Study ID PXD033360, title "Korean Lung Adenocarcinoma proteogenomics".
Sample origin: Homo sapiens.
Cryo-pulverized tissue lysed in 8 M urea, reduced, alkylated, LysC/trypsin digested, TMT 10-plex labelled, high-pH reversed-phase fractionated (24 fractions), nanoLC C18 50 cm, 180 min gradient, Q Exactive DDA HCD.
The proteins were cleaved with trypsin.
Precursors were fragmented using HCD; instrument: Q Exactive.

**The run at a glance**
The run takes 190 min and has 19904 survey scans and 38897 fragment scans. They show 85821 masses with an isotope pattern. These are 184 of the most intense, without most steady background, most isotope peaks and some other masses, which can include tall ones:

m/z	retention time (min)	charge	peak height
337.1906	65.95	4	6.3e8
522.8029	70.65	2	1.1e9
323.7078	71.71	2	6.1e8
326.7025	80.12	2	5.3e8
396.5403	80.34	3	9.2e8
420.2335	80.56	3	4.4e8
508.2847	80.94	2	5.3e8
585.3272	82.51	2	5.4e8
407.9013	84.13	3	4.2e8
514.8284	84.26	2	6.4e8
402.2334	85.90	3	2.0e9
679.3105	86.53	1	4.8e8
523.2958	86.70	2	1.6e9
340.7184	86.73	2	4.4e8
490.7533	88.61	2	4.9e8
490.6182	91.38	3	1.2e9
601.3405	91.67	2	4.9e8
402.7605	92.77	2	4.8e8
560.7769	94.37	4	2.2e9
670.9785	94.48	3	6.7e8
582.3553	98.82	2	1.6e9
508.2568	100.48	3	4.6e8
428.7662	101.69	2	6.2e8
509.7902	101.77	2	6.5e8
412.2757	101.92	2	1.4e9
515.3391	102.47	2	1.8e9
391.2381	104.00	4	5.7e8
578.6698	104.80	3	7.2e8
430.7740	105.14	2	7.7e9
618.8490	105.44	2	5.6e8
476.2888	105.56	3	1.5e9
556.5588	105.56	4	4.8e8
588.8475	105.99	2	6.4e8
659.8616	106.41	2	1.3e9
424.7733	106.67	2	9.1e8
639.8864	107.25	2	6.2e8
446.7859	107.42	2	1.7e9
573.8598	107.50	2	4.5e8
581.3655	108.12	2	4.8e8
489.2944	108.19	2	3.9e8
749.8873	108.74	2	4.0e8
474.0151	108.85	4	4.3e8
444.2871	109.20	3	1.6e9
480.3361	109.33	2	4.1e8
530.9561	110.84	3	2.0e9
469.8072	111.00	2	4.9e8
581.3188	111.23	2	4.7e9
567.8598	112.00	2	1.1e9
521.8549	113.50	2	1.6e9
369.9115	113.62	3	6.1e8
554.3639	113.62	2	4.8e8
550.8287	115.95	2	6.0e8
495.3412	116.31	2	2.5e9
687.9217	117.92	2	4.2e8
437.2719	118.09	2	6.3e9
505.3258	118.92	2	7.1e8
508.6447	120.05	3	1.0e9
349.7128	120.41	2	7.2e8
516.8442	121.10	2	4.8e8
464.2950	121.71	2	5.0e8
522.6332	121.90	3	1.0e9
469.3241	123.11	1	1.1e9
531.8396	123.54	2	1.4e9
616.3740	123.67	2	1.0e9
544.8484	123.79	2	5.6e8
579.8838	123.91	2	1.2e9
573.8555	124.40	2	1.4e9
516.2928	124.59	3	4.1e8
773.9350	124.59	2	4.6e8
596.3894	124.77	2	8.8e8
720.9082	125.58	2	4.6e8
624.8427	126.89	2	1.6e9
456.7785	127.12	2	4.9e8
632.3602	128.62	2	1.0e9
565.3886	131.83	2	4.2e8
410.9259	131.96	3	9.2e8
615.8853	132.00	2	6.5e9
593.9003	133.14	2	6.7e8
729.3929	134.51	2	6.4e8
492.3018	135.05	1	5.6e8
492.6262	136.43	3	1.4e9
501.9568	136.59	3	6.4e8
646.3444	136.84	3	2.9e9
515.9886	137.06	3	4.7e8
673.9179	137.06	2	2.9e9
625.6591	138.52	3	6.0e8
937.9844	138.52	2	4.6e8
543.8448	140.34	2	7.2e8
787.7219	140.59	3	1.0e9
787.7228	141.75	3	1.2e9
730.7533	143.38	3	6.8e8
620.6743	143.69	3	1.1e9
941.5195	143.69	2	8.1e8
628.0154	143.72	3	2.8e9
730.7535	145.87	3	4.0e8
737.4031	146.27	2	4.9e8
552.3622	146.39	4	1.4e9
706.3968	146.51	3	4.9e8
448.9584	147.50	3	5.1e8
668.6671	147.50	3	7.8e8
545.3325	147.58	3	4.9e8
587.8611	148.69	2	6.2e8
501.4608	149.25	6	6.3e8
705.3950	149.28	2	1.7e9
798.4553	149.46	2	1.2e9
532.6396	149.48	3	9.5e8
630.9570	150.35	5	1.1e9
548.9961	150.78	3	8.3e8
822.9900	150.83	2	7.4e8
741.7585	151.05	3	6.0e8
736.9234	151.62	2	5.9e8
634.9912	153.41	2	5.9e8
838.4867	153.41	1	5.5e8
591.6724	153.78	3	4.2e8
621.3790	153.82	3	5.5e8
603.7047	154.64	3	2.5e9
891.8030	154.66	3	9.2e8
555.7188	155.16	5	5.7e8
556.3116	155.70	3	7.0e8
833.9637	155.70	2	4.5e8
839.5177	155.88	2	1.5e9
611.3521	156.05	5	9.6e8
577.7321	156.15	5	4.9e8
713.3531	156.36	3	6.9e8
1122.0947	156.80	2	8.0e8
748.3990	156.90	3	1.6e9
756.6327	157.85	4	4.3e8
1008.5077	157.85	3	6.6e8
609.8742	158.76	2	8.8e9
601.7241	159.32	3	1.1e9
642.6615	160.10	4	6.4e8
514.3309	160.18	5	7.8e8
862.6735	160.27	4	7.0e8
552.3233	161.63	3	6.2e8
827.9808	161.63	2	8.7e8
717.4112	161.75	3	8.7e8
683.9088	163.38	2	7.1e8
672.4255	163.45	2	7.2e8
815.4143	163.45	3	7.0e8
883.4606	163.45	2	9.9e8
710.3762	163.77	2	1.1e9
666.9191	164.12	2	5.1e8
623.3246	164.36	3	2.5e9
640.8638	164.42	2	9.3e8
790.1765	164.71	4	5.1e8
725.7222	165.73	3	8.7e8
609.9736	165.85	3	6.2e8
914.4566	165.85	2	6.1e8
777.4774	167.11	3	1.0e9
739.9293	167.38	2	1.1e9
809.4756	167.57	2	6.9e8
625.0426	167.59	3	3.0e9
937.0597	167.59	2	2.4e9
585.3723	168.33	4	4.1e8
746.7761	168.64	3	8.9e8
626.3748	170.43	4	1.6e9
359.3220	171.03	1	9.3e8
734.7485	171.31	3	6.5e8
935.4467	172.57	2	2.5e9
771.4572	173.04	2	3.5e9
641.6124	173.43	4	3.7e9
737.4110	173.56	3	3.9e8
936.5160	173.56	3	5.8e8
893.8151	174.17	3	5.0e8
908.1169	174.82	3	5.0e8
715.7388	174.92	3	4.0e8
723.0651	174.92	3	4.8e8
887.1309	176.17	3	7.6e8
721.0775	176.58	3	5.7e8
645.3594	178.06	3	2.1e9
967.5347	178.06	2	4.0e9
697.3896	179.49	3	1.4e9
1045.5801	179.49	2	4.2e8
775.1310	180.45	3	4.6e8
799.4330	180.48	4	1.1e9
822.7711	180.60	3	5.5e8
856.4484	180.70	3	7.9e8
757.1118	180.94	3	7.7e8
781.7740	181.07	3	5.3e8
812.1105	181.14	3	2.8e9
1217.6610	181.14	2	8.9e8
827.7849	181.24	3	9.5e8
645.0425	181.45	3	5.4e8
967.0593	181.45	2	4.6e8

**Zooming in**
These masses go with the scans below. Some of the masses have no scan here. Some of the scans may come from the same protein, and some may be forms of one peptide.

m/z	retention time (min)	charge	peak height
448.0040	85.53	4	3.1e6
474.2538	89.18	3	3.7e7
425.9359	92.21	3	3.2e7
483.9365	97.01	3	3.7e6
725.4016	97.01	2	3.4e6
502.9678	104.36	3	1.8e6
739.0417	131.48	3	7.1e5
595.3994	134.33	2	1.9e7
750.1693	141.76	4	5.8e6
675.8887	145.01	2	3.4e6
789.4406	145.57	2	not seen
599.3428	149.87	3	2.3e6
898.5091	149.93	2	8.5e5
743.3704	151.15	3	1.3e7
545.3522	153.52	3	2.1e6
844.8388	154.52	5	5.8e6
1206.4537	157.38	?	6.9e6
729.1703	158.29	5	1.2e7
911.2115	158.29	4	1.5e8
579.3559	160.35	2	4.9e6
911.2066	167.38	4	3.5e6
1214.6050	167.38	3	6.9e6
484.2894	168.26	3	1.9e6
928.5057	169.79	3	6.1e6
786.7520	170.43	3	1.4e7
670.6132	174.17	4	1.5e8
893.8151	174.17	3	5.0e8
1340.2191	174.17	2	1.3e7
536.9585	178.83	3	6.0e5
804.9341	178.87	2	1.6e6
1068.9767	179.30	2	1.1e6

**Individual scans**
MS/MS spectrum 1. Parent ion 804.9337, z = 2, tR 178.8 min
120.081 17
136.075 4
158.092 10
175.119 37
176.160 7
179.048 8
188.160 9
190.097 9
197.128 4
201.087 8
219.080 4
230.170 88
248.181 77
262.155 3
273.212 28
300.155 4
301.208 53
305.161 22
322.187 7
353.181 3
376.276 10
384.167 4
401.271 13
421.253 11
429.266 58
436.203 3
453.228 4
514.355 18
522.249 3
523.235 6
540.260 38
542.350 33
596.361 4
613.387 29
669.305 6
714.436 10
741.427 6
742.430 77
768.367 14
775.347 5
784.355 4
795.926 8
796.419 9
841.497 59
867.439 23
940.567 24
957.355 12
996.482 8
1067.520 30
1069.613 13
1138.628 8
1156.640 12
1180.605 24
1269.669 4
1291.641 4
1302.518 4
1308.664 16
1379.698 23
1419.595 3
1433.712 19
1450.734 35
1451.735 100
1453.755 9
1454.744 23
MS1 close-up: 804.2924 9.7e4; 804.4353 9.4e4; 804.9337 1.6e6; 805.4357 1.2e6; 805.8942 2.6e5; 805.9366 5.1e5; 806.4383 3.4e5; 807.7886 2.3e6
Fragment annotation: 175.119 y1+ | 322.187 y2+ | 453.228 y3+ | 540.260 y4+ | 669.305 y5+ | 768.367 y6+ | 867.439 y7+ | 996.482 y8+ | 1067.520 y9+ | 1180.605 y10+ | 1308.664 y11+ | 301.208 b1+ | 429.266 b2+ | 542.350 b3+ | 613.387 b4+ | 742.430 b5+ | 841.497 b6+ | 940.567 b7+ | 1069.613 b8+ | 1156.640 b9+ | 158.092 y1-NH3+ | 305.161 y2-NH3+ | 436.203 y3-NH3+ | 522.249 y4-H2O+ | 523.235 y4-NH3+ | 1291.641 y11-NH3+ | 596.361 b4-NH3+ | 1138.628 b9-H2O+ | 1269.669 b10-H2O+ | 273.212 a1+ | 401.271 a2+ | 514.355 a3+ | 714.436 a5+ | 795.926 prec-H2O++ | 796.419 prec-NH3++ | 201.087 int AE | 219.080 int SM | 300.155 int AEV | 120.081 imm(F) | 230.170 tag ion
Likeliest peptide: (+229.16)-AQLAEVVESMFR
ID confidence: almost certain

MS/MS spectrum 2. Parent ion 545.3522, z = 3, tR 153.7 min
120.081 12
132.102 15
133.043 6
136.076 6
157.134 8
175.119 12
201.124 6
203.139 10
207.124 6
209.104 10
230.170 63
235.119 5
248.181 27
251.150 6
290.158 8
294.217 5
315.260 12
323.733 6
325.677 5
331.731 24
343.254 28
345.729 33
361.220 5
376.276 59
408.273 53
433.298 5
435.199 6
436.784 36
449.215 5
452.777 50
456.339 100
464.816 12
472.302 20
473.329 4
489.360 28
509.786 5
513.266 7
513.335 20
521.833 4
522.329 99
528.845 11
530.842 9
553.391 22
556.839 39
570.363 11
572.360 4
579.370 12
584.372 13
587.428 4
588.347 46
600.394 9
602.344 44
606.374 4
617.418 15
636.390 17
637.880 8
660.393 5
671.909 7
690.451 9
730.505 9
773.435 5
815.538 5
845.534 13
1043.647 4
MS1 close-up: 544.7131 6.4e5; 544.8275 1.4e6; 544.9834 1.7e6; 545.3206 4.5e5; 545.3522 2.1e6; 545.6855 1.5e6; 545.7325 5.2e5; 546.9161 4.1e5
Fragment annotation: 376.276 y1+ | 489.360 y2+ | 617.418 y3+ | 730.505 y4+ | 845.534 y5+ | 343.254 b1+ | 456.339 b2+ | 553.391 b3+ | 690.451 b4+ | 345.729 b4++ | 452.777 b6++ | 600.394 y3-NH3+ | 315.260 a1+ | 449.215 int PHVD | 230.170 tag ion
Likeliest peptide: (+229.16)-ILPHVDIQLK(+229.16)
ID confidence: almost certain

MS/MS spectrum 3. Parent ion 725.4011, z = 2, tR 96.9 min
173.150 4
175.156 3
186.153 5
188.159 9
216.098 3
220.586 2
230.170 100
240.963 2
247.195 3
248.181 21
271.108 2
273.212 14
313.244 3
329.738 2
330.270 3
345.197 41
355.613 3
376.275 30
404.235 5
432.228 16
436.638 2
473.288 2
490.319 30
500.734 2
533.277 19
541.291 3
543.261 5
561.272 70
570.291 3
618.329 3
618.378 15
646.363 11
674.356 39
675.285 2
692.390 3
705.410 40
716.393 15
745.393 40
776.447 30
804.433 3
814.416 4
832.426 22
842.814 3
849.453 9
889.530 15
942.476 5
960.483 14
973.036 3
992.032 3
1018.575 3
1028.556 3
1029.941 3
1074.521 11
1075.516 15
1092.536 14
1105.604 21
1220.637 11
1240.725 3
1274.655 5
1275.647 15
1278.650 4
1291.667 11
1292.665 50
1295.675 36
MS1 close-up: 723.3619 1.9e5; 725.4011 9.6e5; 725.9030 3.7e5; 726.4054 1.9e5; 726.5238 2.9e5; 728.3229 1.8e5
Fragment annotation: 376.275 y1+ | 490.319 y2+ | 618.378 y3+ | 705.410 y4+ | 776.447 y5+ | 889.530 y6+ | 1018.575 y7+ | 1105.604 y8+ | 345.197 b1+ | 432.228 b2+ | 561.272 b3+ | 674.356 b4+ | 745.393 b5+ | 832.426 b6+ | 960.483 b7+ | 1074.521 b8+ | 473.288 y2-NH3+ | 543.261 b3-H2O+ | 814.416 b6-H2O+ | 942.476 b7-H2O+ | 404.235 a2+ | 533.277 a3+ | 646.363 a4+ | 804.433 a6+ | 716.393 prec-H2O++ | 216.098 int SQ | 230.170 tag ion | 1075.516 b8+ isotope
Likeliest peptide: (+229.16)-DSELASQNK(+229.16)
ID confidence: almost certain

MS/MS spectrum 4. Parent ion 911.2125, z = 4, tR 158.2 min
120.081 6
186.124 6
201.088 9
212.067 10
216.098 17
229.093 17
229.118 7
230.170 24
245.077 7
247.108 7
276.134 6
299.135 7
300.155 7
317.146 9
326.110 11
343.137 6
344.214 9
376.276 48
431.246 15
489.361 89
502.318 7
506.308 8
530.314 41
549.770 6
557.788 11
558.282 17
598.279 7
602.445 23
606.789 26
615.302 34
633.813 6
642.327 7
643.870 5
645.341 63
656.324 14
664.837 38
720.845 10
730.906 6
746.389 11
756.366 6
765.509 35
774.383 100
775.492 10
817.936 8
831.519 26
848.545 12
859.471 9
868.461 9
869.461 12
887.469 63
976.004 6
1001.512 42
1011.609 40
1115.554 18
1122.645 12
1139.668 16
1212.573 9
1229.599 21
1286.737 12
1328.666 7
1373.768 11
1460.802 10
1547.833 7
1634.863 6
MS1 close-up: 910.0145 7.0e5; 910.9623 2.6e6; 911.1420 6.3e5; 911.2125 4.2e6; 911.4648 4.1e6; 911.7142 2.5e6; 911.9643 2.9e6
Fragment annotation: 376.276 y1+ | 489.361 y2+ | 602.445 y3+ | 765.509 y4+ | 344.214 b1+ | 431.246 b2+ | 530.314 b3+ | 645.341 b4+ | 774.383 b5+ | 887.469 b6+ | 1001.512 b7+ | 1115.554 b8+ | 1229.599 b9+ | 1328.666 b10+ | 848.545 y5-CH4SO+ | 1011.609 y6-CH4SO+ | 1139.668 y7-CH4SO+ | 1286.737 y8-CH4SO+ | 1373.768 y9-CH4SO+ | 1460.802 y10-CH4SO+ | 1547.833 y11-CH4SO+ | 1634.863 y12-CH4SO+ | 869.461 b6-H2O+ | 1212.573 b9-NH3+ | 502.318 a3+ | 746.389 a5+ | 859.471 a6+ | 201.088 int EA | 216.098 int SQ | 229.093 int NN | 229.118 int VE | 245.077 int DE | 276.134 int FQ | 299.135 int SQT-H2O | 300.155 int VEA | 317.146 int SQT | 343.137 int NNN | 120.081 imm(F) | 230.170 tag ion
Likeliest peptide: (+229.16)-NSVDELNNNVEAVSQTSSSSFQYM(+15.99)YLLK(+229.16)
ID confidence: highly likely

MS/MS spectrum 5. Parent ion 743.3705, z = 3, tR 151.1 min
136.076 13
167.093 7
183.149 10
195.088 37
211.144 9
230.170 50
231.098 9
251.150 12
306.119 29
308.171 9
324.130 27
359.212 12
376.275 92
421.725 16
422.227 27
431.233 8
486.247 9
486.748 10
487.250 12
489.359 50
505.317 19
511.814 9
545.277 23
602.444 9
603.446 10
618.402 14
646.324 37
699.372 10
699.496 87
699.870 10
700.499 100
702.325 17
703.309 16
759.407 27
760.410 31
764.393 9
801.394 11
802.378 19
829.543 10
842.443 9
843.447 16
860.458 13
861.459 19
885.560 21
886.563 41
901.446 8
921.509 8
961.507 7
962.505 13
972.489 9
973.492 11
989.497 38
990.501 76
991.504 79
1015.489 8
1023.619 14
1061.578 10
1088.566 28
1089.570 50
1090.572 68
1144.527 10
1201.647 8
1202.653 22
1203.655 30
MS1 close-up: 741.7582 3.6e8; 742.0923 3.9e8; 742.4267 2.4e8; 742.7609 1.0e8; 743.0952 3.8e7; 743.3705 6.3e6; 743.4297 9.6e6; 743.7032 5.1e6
Fragment annotation: 376.275 y1+ | 505.317 y2+ | 618.402 y3+ | 921.509 y6+ | 703.309 b4+ | 802.378 b5+ | 901.446 b6+ | 1015.489 b7+ | 1144.527 b8+ | 136.076 imm(Y) | 230.170 tag ion
Likeliest peptide: (+229.16)-DNEN(+0.98)VVNEYSSELEK(+229.16)
ID confidence: about even
Close rivals: (+229.16)-DN(+0.98)ENVVNEYSSELEK(+229.16) (less likely)
These differ only in where the modification sits.

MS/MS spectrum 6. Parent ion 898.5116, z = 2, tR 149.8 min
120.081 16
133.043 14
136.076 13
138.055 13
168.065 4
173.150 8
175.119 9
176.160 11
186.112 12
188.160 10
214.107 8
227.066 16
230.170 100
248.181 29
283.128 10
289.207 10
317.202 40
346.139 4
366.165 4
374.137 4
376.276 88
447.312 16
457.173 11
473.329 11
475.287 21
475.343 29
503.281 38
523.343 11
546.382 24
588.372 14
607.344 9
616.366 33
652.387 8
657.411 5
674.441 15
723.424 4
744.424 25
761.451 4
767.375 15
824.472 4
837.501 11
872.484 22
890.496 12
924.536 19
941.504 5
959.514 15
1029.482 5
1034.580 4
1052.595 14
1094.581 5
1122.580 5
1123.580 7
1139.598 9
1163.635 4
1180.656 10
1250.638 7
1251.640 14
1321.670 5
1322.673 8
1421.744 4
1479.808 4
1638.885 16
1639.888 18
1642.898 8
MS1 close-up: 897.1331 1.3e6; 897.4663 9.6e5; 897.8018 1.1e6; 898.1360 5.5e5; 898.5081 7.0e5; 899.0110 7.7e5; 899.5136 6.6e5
Fragment annotation: 376.276 y1+ | 475.343 y2+ | 546.382 y3+ | 674.441 y4+ | 837.501 y5+ | 924.536 y6+ | 1052.595 y7+ | 1180.656 y8+ | 1479.808 y10+ | 317.202 b1+ | 503.281 b2+ | 616.366 b3+ | 744.424 b4+ | 872.484 b5+ | 959.514 b6+ | 1122.580 b7+ | 1250.638 b8+ | 1321.670 b9+ | 657.411 y4-NH3+ | 1034.580 y7-H2O+ | 1163.635 y8-NH3+ | 941.504 b6-H2O+ | 289.207 a1+ | 475.287 a2+ | 588.372 a3+ | 1094.581 a7+ | 136.076 imm(Y) | 230.170 tag ion
Likeliest peptide: (+229.16)-SWLQQSYQAVK(+229.16)
ID confidence: almost certain

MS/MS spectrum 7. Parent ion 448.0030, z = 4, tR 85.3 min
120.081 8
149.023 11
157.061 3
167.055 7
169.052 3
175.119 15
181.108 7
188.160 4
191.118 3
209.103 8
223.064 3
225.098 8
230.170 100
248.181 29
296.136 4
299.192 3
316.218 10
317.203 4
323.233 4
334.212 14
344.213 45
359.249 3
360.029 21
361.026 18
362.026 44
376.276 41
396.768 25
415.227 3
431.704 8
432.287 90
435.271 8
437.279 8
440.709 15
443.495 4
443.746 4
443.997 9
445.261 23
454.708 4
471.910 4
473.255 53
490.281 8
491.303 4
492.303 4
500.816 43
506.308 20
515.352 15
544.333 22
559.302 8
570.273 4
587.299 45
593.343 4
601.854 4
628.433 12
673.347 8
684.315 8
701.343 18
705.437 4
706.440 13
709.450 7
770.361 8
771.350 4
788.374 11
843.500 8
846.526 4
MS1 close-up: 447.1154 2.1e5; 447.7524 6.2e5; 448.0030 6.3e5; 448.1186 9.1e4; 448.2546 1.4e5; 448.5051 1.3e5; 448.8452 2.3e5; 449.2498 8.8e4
Fragment annotation: 376.276 y1+ | 323.233 y3++ | 396.768 y4++ | 432.287 y5++ | 500.816 y6++ | 334.212 y6+++ | 544.333 y7++ | 344.213 b1+ | 473.255 b2+ | 587.299 b3+ | 701.343 b4+ | 788.374 b5+ | 359.249 y1-NH3+ | 515.352 y2-NH3+ | 628.433 y3-NH3+ | 492.303 y6-NH3++ | 570.273 b3-NH3+ | 684.315 b4-NH3+ | 770.361 b5-H2O+ | 771.350 b5-NH3+ | 454.708 b6-NH3++ | 316.218 a1+ | 445.261 a2+ | 559.302 a3+ | 673.347 a4+ | 443.495 prec-NH3++++ | 181.108 int HA-CO | 209.103 int HA | 225.098 int SH | 296.136 int SHA | 120.081 imm(F) | 230.170 tag ion | 443.746 prec-NH3++++ isotope
Likeliest peptide: (+229.16)-NENNSHAFIRK(+229.16) at M+1
ID confidence: almost certain

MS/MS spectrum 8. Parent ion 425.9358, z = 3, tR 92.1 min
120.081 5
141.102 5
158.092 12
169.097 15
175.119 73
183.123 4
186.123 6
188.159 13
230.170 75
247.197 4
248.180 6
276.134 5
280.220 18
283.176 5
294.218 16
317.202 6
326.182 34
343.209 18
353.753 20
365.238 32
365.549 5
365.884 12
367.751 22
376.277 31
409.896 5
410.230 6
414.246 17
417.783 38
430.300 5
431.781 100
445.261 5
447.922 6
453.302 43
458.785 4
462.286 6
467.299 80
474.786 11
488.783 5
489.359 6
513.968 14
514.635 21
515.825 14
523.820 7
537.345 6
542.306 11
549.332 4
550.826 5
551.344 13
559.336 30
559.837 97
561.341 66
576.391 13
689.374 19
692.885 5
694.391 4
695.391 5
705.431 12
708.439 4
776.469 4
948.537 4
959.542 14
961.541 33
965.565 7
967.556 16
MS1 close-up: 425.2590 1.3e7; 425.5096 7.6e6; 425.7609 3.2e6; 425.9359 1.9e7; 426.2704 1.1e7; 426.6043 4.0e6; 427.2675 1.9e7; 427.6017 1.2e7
Fragment annotation: 175.119 y1+ | 343.209 y3+ | 414.246 y4+ | 542.306 y5+ | 689.374 y6+ | 294.218 b1++ | 367.751 b2++ | 431.781 b3++ | 467.299 b4++ | 515.825 b5++ | 551.344 b6++ | 158.092 y1-NH3+ | 326.182 y3-NH3+ | 458.785 b4-NH3++ | 120.081 imm(F) | 230.170 tag ion
Likeliest peptide: (+229.16)-K(+229.16)FQAPAR
ID confidence: almost certain

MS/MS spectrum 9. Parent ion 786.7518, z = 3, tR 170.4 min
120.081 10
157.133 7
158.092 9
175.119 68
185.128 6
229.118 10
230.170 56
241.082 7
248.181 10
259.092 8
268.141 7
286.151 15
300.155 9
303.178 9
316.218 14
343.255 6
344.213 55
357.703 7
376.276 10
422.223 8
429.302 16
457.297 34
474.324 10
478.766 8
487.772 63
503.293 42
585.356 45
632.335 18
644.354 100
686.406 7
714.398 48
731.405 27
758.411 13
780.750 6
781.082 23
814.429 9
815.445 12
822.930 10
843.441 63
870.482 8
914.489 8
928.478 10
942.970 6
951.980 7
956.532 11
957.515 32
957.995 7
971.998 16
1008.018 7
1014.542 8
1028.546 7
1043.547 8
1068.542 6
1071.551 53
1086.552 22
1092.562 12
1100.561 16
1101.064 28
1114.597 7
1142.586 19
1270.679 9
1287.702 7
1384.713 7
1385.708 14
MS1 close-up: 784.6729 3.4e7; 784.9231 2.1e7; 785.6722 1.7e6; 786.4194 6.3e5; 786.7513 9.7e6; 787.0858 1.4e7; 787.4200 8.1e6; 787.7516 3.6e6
Fragment annotation: 175.119 y1+ | 303.178 y2+ | 503.293 y4+ | 632.335 y5+ | 731.405 y6+ | 487.772 y8++ | 1287.702 y11+ | 644.354 y11++ | 758.411 y13++ | 822.930 y14++ | 1008.018 y17++ | 344.213 b1+ | 457.297 b2+ | 585.356 b3+ | 714.398 b4+ | 843.441 b5+ | 956.532 b6+ | 1071.551 b7+ | 1142.586 b8+ | 1384.713 b10+ | 814.429 b12++ | 928.478 b14++ | 971.998 b15++ | 1028.546 b16++ | 1092.562 b17++ | 158.092 y1-NH3+ | 286.151 y2-NH3+ | 870.482 y7-NH3+ | 957.515 y8-NH3+ | 478.766 y8-H2O++ | 1086.552 y9-NH3+ | 1270.679 y11-NH3+ | 1385.708 y12-NH3+ | 942.970 y16-NH3++ | 316.218 a1+ | 429.302 a2+ | 686.406 a4+ | 815.445 a5+ | 1114.597 a8+ | 780.750 prec-H2O+++ | 781.082 prec-NH3+++ | 157.133 int AL-CO | 185.128 int AL | 229.118 int ID | 241.082 int EE-H2O | 259.092 int EE | 300.155 int IDA | 230.170 tag ion
Likeliest peptide: (+229.16)-NLQEEIDALESRVESIQR
ID confidence: almost certain

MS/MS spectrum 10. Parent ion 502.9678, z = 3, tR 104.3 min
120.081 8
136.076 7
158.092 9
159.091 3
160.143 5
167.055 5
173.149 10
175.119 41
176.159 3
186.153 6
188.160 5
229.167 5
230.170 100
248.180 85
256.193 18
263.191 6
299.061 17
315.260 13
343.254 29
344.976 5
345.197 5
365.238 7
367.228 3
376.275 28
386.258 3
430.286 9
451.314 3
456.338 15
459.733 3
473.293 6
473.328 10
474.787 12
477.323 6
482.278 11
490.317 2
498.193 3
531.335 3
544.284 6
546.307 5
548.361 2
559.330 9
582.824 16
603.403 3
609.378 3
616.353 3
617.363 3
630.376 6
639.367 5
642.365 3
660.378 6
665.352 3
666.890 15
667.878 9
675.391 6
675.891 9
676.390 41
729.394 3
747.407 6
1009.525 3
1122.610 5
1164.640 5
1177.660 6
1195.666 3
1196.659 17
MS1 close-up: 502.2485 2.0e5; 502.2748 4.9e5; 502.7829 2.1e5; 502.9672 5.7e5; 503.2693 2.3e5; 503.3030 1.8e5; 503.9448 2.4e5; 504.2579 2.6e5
Fragment annotation: 175.119 y1+ | 474.787 y6++ | 1164.640 y8+ | 582.824 y8++ | 343.254 b1+ | 430.286 b2+ | 559.330 b3+ | 660.378 b4+ | 747.407 b5+ | 609.378 b7++ | 666.890 b8++ | 158.092 y1-NH3+ | 630.376 y3-NH3+ | 642.365 b4-H2O+ | 729.394 b5-H2O+ | 315.260 a1+ | 531.335 a3+ | 230.170 tag ion
Likeliest peptide: (+229.16)-LSETSIK(+229.16)DR
ID confidence: almost certain

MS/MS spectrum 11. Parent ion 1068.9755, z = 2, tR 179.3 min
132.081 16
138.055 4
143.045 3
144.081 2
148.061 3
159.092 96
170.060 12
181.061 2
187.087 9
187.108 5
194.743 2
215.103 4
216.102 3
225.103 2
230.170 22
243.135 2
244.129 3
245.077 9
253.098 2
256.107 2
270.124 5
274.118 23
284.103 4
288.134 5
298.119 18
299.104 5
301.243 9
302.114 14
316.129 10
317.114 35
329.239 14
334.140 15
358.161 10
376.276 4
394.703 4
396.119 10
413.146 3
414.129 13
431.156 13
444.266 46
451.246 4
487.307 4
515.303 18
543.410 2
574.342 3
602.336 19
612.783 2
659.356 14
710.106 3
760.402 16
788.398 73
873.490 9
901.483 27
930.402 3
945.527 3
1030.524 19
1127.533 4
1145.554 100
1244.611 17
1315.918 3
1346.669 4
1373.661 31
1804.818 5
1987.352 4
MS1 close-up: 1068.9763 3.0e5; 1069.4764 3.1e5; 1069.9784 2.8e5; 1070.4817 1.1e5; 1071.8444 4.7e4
Fragment annotation: 148.061 y1+ | 334.140 y2+ | 329.239 b1+ | 444.266 b2+ | 515.303 b3+ | 602.336 b4+ | 659.356 b5+ | 788.398 b6+ | 901.483 b7+ | 1030.524 b8+ | 1145.554 b9+ | 1244.611 b10+ | 1373.661 b11+ | 316.129 y2-H2O+ | 431.156 y3-H2O+ | 1127.533 b9-H2O+ | 301.243 a1+ | 487.307 a3+ | 574.342 a4+ | 760.402 a6+ | 873.490 a7+ | 187.108 int DV-CO | 215.103 int DV | 243.135 int EL | 245.077 int ED | 274.118 int DW-CO | 302.114 int DW | 358.161 int LED | 159.092 imm(W) | 230.170 tag ion
Likeliest peptide: (+229.16)-VDASGELEDVEWEDWE
ID confidence: almost certain

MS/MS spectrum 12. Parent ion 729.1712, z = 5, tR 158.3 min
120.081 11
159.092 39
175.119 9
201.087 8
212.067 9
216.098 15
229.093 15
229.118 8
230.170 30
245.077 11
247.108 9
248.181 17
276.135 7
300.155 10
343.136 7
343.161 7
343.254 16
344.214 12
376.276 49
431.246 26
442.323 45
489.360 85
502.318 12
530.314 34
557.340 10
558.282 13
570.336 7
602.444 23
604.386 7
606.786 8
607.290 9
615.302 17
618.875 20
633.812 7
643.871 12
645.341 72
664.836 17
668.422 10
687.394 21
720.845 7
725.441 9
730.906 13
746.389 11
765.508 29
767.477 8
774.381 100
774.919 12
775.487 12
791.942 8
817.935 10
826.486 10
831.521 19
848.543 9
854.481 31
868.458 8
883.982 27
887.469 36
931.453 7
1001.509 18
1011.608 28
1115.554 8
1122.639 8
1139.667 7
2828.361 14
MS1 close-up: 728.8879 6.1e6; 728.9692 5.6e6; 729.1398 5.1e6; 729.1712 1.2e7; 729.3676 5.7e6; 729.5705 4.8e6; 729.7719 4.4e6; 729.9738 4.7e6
Same neutral mass as scan 4, at another charge and at about the same time. Shared peaks include that scan's b5+, b6+, b7+, b8+, y1+, y2+, y3+ and y4+.
Fragment annotation: 376.276 y1+ | 489.360 y2+ | 602.444 y3+ | 765.508 y4+ | 344.214 b1+ | 431.246 b2+ | 530.314 b3+ | 645.341 b4+ | 774.381 b5+ | 887.469 b6+ | 1001.509 b7+ | 1115.554 b8+ | 848.543 y5-CH4SO+ | 1011.608 y6-CH4SO+ | 1139.667 y7-CH4SO+ | 502.318 a3+ | 746.389 a5+ | 201.087 int EA | 216.098 int SQ | 229.093 int NN | 229.118 int VE | 245.077 int DE | 276.135 int FQ | 300.155 int VEA | 343.136 int NNN | 343.161 int NVE | 120.081 imm(F) | 230.170 tag ion
Likeliest peptide: (+229.16)-NSVDELNNNVEAVSQTSSSSFQYM(+15.99)YLLK(+229.16)
ID confidence: highly likely

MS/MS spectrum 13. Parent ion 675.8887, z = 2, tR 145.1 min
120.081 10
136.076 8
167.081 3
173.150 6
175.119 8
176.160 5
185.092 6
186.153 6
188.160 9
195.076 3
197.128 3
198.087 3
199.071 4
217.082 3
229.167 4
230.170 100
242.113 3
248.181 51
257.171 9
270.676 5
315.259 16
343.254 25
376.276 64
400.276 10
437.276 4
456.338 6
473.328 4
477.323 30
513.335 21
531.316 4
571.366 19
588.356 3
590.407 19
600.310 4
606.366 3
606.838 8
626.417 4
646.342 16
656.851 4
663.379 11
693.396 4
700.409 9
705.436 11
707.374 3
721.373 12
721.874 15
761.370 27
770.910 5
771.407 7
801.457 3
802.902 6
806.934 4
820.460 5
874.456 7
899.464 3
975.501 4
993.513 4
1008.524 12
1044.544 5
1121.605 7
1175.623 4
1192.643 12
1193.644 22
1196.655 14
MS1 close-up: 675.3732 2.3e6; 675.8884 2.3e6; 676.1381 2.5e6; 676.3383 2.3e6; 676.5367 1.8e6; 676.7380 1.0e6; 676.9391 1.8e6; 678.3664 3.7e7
Fragment annotation: 376.276 y1+ | 477.323 y2+ | 590.407 y3+ | 705.436 y4+ | 820.460 y5+ | 1008.524 y7+ | 343.254 b1+ | 400.276 b2+ | 531.316 b3+ | 646.342 b4+ | 761.370 b5+ | 874.456 b6+ | 975.501 b7+ | 315.259 a1+ | 230.170 tag ion
Likeliest peptide: (+229.16)-LGMDDLTK(+229.16)
ID confidence: almost certain

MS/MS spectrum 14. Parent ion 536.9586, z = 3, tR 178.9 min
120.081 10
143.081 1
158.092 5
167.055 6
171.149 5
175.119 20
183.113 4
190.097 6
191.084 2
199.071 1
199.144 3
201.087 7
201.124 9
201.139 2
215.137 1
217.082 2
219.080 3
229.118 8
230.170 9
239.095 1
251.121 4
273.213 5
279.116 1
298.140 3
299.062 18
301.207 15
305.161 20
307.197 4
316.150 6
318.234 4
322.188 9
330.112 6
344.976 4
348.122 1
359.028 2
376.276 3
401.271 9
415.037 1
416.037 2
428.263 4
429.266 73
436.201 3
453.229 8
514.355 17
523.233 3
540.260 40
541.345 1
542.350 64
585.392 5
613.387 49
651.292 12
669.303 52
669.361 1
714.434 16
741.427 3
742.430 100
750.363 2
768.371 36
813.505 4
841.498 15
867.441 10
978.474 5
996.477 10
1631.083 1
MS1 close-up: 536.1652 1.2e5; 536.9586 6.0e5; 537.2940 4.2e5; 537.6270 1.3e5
Same neutral mass as scan 1, at another charge and at about the same time. Shared peaks include that scan's y1+, y2+, y3+, y4+, y5+, y6+, y7+ and y8+.
Fragment annotation: 175.119 y1+ | 322.188 y2+ | 453.229 y3+ | 540.260 y4+ | 669.303 y5+ | 768.371 y6+ | 867.441 y7+ | 996.477 y8+ | 301.207 b1+ | 429.266 b2+ | 542.350 b3+ | 613.387 b4+ | 742.430 b5+ | 841.498 b6+ | 158.092 y1-NH3+ | 305.161 y2-NH3+ | 436.201 y3-NH3+ | 523.233 y4-NH3+ | 651.292 y5-H2O+ | 750.363 y6-H2O+ | 978.474 y8-H2O+ | 273.213 a1+ | 401.271 a2+ | 514.355 a3+ | 585.392 a4+ | 714.434 a5+ | 813.505 a6+ | 171.149 int VV-CO | 191.084 int SM-CO | 199.071 int ES-H2O | 199.144 int VV | 201.087 int AE | 201.124 int EV-CO | 217.082 int ES | 219.080 int SM | 229.118 int EV | 251.121 int MF-CO | 279.116 int MF | 298.140 int VES-H2O | 316.150 int VES | 330.112 int ESM-H2O | 348.122 int ESM | 120.081 imm(F) | 230.170 tag ion
Likeliest peptide: (+229.16)-AQLAEVVESMFR
ID confidence: almost certain

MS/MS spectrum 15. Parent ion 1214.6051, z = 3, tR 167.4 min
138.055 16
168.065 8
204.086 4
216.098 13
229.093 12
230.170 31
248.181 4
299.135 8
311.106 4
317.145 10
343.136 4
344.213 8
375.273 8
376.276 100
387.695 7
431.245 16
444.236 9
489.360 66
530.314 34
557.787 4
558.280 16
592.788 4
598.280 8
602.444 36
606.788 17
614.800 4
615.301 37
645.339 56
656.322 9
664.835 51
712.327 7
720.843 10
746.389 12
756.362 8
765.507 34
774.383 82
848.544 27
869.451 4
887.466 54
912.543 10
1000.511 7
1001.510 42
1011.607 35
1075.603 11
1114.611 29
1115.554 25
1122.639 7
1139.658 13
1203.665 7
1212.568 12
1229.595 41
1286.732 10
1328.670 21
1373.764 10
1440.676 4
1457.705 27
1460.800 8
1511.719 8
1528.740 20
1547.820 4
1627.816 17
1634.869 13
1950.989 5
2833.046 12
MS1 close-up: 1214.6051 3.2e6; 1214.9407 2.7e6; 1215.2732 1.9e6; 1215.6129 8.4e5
Same neutral mass as scan 12, at another charge, but 9 min later. Recurring here: that scan's b5+, b6+, b7+, b8+, y1+, y2+, y3+ and y4+.
Fragment annotation: 376.276 y1+ | 489.360 y2+ | 602.444 y3+ | 765.507 y4+ | 912.543 y5+ | 1075.603 y6+ | 1203.665 y7+ | 344.213 b1+ | 431.245 b2+ | 530.314 b3+ | 645.339 b4+ | 774.383 b5+ | 887.466 b6+ | 1001.510 b7+ | 1115.554 b8+ | 1229.595 b9+ | 1328.670 b10+ | 1457.705 b11+ | 1528.740 b12+ | 1627.816 b13+ | 848.544 y5-CH4SO+ | 1011.607 y6-CH4SO+ | 1286.732 y8-CH4SO+ | 1373.764 y9-CH4SO+ | 1460.800 y10-CH4SO+ | 1634.869 y12-CH4SO+ | 1950.989 y15-CH4SO+ | 869.451 b6-H2O+ | 1212.568 b9-NH3+ | 1440.676 b11-NH3+ | 1511.719 b12-NH3+ | 746.389 a5+ | 216.098 int SQ | 229.093 int NN | 299.135 int SQT-H2O | 311.106 int YM(+15.99) | 317.145 int SQT | 343.136 int NNN | 230.170 tag ion
Likeliest peptide: (+229.16)-NSVDELNNNVEAVSQTSSSSFQYM(+15.99)YLLK(+229.16)
ID confidence: almost certain

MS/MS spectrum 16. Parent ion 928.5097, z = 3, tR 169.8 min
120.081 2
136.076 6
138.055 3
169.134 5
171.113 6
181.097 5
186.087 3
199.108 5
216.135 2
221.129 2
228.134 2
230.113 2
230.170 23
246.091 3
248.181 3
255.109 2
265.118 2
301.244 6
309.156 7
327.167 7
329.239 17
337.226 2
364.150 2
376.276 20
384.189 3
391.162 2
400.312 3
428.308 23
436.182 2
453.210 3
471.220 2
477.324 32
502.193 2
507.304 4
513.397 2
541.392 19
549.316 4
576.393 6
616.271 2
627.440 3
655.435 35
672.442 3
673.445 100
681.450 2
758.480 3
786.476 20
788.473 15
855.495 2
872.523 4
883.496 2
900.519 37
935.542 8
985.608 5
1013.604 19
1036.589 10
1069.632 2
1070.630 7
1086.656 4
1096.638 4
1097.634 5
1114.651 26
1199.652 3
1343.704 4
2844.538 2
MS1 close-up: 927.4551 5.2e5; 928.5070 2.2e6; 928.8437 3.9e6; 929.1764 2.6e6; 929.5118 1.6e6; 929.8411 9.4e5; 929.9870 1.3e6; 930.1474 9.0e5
Fragment annotation: 376.276 y1+ | 477.324 y2+ | 576.393 y3+ | 673.445 y4+ | 337.226 y4++ | 788.473 y5+ | 935.542 y6+ | 1036.589 y7+ | 1199.652 y8+ | 1343.704 y10+ | 329.239 b1+ | 428.308 b2+ | 541.392 b3+ | 655.435 b4+ | 786.476 b5+ | 900.519 b6+ | 1013.604 b7+ | 1114.651 b8+ | 883.496 b6-NH3+ | 1096.638 b8-H2O+ | 1097.634 b8-NH3+ | 301.244 a1+ | 400.312 a2+ | 513.397 a3+ | 627.440 a4+ | 758.480 a5+ | 872.523 a6+ | 985.608 a7+ | 1086.656 a8+ | 171.113 int TP-CO | 181.097 int TP-H2O | 186.087 int QG | 199.108 int TP | 228.134 int LN | 230.113 int TQ | 246.091 int NM | 265.118 int YT | 309.156 int PTQ-H2O | 327.167 int PTQ | 364.150 int TFD | 384.189 int PTQG | 436.182 int QGSY | 471.220 int PTQGS | 120.081 imm(F) | 136.076 imm(Y) | 230.170 tag ion
Likeliest peptide: (+229.16)-VVLNMNLTPTQGSYTFDPVTK(+229.16)
ID confidence: almost certain

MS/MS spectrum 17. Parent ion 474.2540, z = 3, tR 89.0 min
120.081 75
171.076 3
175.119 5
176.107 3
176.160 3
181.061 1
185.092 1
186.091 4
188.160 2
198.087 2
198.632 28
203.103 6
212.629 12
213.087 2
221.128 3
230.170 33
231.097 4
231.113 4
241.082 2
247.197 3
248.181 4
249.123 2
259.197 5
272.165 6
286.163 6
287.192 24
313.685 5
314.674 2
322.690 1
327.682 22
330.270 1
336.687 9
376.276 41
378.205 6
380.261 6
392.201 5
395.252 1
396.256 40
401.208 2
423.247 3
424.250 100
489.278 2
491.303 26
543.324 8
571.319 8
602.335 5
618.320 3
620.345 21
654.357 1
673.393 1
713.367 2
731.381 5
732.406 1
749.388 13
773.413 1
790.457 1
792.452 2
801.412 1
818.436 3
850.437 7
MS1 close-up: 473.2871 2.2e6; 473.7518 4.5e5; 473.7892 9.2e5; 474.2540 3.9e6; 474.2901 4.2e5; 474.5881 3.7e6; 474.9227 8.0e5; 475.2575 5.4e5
Fragment annotation: 376.276 y1+ | 491.303 y2+ | 620.345 y3+ | 749.388 y4+ | 850.437 y5+ | 287.192 b1+ | 424.250 b2+ | 212.629 b2++ | 571.319 b3+ | 286.163 b3++ | 336.687 b4++ | 801.412 b5+ | 401.208 b5++ | 602.335 y3-H2O+ | 731.381 y4-H2O+ | 654.357 b4-H2O+ | 327.682 b4-H2O++ | 392.201 b5-H2O++ | 259.197 a1+ | 396.256 a2+ | 543.324 a3+ | 773.413 a5+ | 203.103 int TE-CO | 213.087 int TE-H2O | 221.128 int FT-CO | 231.097 int TE | 231.113 int FT-H2O | 249.123 int FT | 120.081 imm(F) | 230.170 tag ion
Likeliest peptide: (+229.16)-GHFTEEDK(+229.16)
ID confidence: almost certain

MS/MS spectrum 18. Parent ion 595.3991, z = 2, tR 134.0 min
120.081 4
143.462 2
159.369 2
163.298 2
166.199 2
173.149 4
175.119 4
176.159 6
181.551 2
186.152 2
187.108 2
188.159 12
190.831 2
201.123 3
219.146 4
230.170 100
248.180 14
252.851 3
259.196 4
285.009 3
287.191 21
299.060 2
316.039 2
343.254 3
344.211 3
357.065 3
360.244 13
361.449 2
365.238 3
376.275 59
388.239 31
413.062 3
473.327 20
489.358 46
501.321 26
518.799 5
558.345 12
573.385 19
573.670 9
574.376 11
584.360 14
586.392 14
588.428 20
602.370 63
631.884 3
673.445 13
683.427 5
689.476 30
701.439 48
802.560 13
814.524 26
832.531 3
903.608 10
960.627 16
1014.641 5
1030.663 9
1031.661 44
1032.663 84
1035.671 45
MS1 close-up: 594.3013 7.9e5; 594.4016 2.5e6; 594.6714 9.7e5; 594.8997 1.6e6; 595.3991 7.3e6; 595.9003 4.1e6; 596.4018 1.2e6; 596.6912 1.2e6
Fragment annotation: 376.275 y1+ | 489.358 y2+ | 588.428 y3+ | 689.476 y4+ | 802.560 y5+ | 903.608 y6+ | 287.191 b1+ | 388.239 b2+ | 501.321 b3+ | 602.370 b4+ | 701.439 b5+ | 814.524 b6+ | 584.360 b4-H2O+ | 683.427 b5-H2O+ | 259.196 a1+ | 360.244 a2+ | 473.327 a3+ | 574.376 a4+ | 673.445 a5+ | 586.392 prec-H2O++ | 201.123 int TV | 230.170 tag ion
Likeliest peptide: (+229.16)-GTLTVLK(+229.16)
ID confidence: almost certain

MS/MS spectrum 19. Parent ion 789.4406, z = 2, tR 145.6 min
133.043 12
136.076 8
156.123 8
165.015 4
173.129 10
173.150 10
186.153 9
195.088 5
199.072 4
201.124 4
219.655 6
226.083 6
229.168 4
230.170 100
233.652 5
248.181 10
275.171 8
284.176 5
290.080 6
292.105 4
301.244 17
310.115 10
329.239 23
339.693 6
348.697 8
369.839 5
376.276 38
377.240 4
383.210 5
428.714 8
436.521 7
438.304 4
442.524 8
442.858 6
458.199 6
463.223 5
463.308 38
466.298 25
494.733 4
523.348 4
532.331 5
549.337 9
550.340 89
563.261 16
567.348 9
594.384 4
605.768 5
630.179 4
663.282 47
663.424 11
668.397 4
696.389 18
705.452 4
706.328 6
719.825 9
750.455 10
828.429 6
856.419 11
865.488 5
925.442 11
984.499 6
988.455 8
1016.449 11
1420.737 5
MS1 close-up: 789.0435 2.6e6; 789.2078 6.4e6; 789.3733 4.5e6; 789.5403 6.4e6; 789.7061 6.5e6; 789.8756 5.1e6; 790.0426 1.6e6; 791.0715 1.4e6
Fragment annotation: 376.276 y1+ | 523.348 y2+ | 594.384 y3+ | 377.240 b1+ | 984.499 b6+ | 136.076 imm(Y) | 230.170 tag ion
Likeliest peptide: (+229.16)-FTNTYQAFK(+229.16)
ID confidence: highly likely

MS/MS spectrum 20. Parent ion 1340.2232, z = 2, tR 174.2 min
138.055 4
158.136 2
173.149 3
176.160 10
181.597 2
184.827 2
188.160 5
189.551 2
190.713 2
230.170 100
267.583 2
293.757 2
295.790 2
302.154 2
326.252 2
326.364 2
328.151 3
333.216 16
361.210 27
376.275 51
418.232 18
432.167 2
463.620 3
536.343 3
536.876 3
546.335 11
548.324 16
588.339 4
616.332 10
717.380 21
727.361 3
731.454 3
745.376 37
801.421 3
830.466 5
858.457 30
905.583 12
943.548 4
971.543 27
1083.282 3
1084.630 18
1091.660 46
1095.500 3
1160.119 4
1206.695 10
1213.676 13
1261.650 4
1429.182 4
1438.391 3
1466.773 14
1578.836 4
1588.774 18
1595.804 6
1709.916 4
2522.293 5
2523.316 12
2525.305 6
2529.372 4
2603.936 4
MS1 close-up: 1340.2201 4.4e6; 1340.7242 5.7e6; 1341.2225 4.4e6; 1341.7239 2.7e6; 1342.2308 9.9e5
Fragment annotation: 376.275 y1+ | 548.324 y3+ | 905.583 y4+ | 1091.660 y5+ | 1206.695 y6+ | 1466.773 y8+ | 1595.804 y9+ | 1160.119 y16++ | 361.210 b1+ | 418.232 b2+ | 616.332 b4+ | 745.376 b5+ | 858.457 b6+ | 971.543 b7+ | 1084.630 b8+ | 1213.676 b9+ | 1588.774 b12+ | 727.361 b5-H2O+ | 333.216 a1+ | 588.339 a4+ | 717.380 a5+ | 830.466 a6+ | 943.548 a7+ | 328.151 int PTE | 230.170 tag ion
Likeliest peptide: (+229.16)-MGPTELLIEMEDWK(+229.16)GDK(+229.16)
ID confidence: almost certain

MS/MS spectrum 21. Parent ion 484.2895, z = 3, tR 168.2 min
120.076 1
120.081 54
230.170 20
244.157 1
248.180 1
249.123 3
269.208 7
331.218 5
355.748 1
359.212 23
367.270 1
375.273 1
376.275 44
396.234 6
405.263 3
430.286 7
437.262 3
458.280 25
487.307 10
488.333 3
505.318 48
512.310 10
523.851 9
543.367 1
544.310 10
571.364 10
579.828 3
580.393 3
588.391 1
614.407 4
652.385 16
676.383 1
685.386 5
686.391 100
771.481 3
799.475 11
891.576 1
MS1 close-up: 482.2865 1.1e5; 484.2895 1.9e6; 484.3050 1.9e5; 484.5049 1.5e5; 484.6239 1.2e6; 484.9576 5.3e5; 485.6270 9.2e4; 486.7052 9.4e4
Fragment annotation: 376.275 y1+ | 505.318 y2+ | 652.385 y3+ | 359.212 b1+ | 458.280 b2+ | 571.364 b3+ | 686.391 b4+ | 799.475 b5+ | 487.307 y2-H2O+ | 244.157 y2-H2O++ | 331.218 a1+ | 430.286 a2+ | 543.367 a3+ | 771.481 a5+ | 120.081 imm(F) | 230.170 tag ion
Likeliest peptide: (+229.16)-EVLDLFEK(+229.16)
ID confidence: almost certain

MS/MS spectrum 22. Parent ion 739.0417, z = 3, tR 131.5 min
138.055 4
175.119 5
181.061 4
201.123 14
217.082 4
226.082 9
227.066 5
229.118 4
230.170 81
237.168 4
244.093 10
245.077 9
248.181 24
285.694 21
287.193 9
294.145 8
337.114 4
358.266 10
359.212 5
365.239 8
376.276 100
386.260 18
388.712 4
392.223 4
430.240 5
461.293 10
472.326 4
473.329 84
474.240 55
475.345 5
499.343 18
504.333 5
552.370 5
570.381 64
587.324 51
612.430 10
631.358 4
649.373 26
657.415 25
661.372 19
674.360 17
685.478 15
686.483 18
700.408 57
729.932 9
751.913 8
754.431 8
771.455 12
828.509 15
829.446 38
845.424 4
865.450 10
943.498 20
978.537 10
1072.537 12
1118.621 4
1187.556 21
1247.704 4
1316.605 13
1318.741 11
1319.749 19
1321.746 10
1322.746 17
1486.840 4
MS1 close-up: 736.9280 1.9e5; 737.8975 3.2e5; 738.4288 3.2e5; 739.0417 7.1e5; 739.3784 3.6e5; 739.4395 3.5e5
Fragment annotation: 376.276 y1+ | 473.329 y2+ | 237.168 y2++ | 570.381 y3+ | 285.694 y3++ | 657.415 y4+ | 771.455 y5+ | 359.212 b1+ | 474.240 b2+ | 587.324 b3+ | 700.408 b4+ | 829.446 b5+ | 943.498 b6+ | 1072.537 b7+ | 1187.556 b8+ | 1316.605 b9+ | 358.266 y1-H2O+ | 552.370 y3-H2O+ | 754.431 y5-NH3+ | 201.123 int DI-CO | 217.082 int ED-CO | 226.082 int EN-H2O | 227.066 int ED-H2O | 229.118 int DI | 244.093 int EN | 245.077 int ED | 230.170 tag ion
Likeliest peptide: (+229.16)-EDILENEDEQNSPPK(+229.16)
ID confidence: almost certain

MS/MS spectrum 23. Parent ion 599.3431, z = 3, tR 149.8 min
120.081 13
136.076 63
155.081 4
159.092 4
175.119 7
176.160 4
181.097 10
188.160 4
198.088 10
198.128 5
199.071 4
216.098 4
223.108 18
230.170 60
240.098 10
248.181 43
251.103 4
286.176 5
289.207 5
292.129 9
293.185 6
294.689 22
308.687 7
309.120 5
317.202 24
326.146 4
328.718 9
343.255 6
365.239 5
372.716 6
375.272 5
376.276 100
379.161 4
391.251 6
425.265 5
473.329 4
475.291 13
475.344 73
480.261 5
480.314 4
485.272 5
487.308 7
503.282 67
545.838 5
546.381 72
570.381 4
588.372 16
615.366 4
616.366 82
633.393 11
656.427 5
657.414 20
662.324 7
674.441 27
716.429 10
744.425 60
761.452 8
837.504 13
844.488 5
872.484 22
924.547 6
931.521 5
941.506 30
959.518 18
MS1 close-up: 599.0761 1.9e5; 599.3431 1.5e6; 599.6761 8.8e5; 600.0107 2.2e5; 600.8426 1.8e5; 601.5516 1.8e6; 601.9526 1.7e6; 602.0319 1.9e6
The same neutral mass as scan 6, at another charge and at about the same time. Recurring here: that scan's b4+, b5+, b6+, y1+, y2+, y3+, y4+ and y5+.
Fragment annotation: 376.276 y1+ | 475.344 y2+ | 546.381 y3+ | 674.441 y4+ | 837.504 y5+ | 317.202 b1+ | 503.282 b2+ | 616.366 b3+ | 744.425 b4+ | 872.484 b5+ | 959.518 b6+ | 656.427 y4-H2O+ | 657.414 y4-NH3+ | 485.272 b2-H2O+ | 941.506 b6-H2O+ | 289.207 a1+ | 475.291 a2+ | 588.372 a3+ | 716.429 a4+ | 844.488 a5+ | 931.521 a6+ | 198.088 int QS-H2O | 216.098 int QS | 223.108 int SY-CO | 251.103 int SY | 292.129 int YQ | 379.161 int QSY | 136.076 imm(Y) | 159.092 imm(W) | 230.170 tag ion
Likeliest peptide: (+229.16)-SWLQQSYQAVK(+229.16)
ID confidence: almost certain

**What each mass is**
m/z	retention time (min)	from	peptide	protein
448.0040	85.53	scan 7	(+229.16)-NENNSHAFIRK(+229.16) at M+1	PDS5B
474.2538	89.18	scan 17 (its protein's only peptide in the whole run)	(+229.16)-GHFTEEDK(+229.16)	HBG2 (or a close relative) (rests on one peptide)
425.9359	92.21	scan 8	(+229.16)-K(+229.16)FQAPAR	LIMA1
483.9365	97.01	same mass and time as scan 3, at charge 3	(+229.16)-DSELASQNK(+229.16)	PDS5B
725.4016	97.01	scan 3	(+229.16)-DSELASQNK(+229.16)	PDS5B
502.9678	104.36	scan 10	(+229.16)-LSETSIK(+229.16)DR	LIMA1
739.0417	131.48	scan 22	(+229.16)-EDILENEDEQNSPPK(+229.16)	PDS5B
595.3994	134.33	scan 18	(+229.16)-GTLTVLK(+229.16)	LIMA1
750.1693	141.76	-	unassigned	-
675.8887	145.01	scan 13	(+229.16)-LGMDDLTK(+229.16)	PDS5B
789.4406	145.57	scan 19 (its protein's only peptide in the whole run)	(+229.16)-FTNTYQAFK(+229.16)	SLC25A51 (or a close relative) (rests on one peptide)
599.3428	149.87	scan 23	(+229.16)-SWLQQSYQAVK(+229.16)	BSDC1
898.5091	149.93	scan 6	(+229.16)-SWLQQSYQAVK(+229.16)	BSDC1
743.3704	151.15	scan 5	(+229.16)-DNEN(+0.98)VVNEYSSELEK(+229.16) (site uncertain)	FGB
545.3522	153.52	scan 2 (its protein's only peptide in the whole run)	(+229.16)-ILPHVDIQLK(+229.16)	IDH2 (rests on one peptide)
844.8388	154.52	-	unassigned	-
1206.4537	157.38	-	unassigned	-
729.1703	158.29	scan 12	(+229.16)-NSVDELNNNVEAVSQTSSSSFQYM(+15.99)YLLK(+229.16)	FGB
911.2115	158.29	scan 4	(+229.16)-NSVDELNNNVEAVSQTSSSSFQYM(+15.99)YLLK(+229.16)	FGB
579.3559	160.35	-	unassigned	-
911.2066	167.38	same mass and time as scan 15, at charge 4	(+229.16)-NSVDELNNNVEAVSQTSSSSFQYM(+15.99)YLLK(+229.16)	FGB
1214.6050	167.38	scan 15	(+229.16)-NSVDELNNNVEAVSQTSSSSFQYM(+15.99)YLLK(+229.16)	FGB
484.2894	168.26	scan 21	(+229.16)-EVLDLFEK(+229.16)	DIAPH2
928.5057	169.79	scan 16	(+229.16)-VVLNMNLTPTQGSYTFDPVTK(+229.16)	AP3M1
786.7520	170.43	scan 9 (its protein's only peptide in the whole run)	(+229.16)-NLQEEIDALESRVESIQR	PFDN4 (rests on one peptide)
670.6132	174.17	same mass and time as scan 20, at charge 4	(+229.16)-MGPTELLIEMEDWK(+229.16)GDK(+229.16)	FGB
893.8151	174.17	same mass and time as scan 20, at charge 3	(+229.16)-MGPTELLIEMEDWK(+229.16)GDK(+229.16)	FGB
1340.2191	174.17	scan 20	(+229.16)-MGPTELLIEMEDWK(+229.16)GDK(+229.16)	FGB
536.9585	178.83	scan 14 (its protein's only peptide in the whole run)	(+229.16)-AQLAEVVESMFR	DUOX2 (or a close relative) (rests on one peptide)
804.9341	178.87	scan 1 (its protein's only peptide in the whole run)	(+229.16)-AQLAEVVESMFR	DUOX2 (or a close relative) (rests on one peptide)
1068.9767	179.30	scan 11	(+229.16)-VDASGELEDVEWEDWE	BSDC1

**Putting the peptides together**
- Scans 3, 7, 13 and 22: 4 peptides of Sister chromatid cohesion protein PDS5 homolog B (PDS5B, Q9NTI5). These scans cover residues 304-312, 1032-1042, 1229-1236 and 1272-1286 of its 1447 residues.
- Scans 4, 5, 12, 15 and 20: 3 peptides of Fibrinogen beta chain (FGB, P02675). These scans cover residues 125-152, 164-178 and 335-351 of its 491 residues.
- Scans 6, 11 and 23: 2 peptides of BSD domain-containing protein 1 (BSDC1, Q9NW68). These scans cover residues 12-22 and 415-430 of its 430 residues.
- Scans 8, 10 and 18: 3 peptides of LIM domain and actin-binding protein 1 (LIMA1, Q9UHB6). These scans cover residues 67-73, 262-270 and 381-387 of its 759 residues.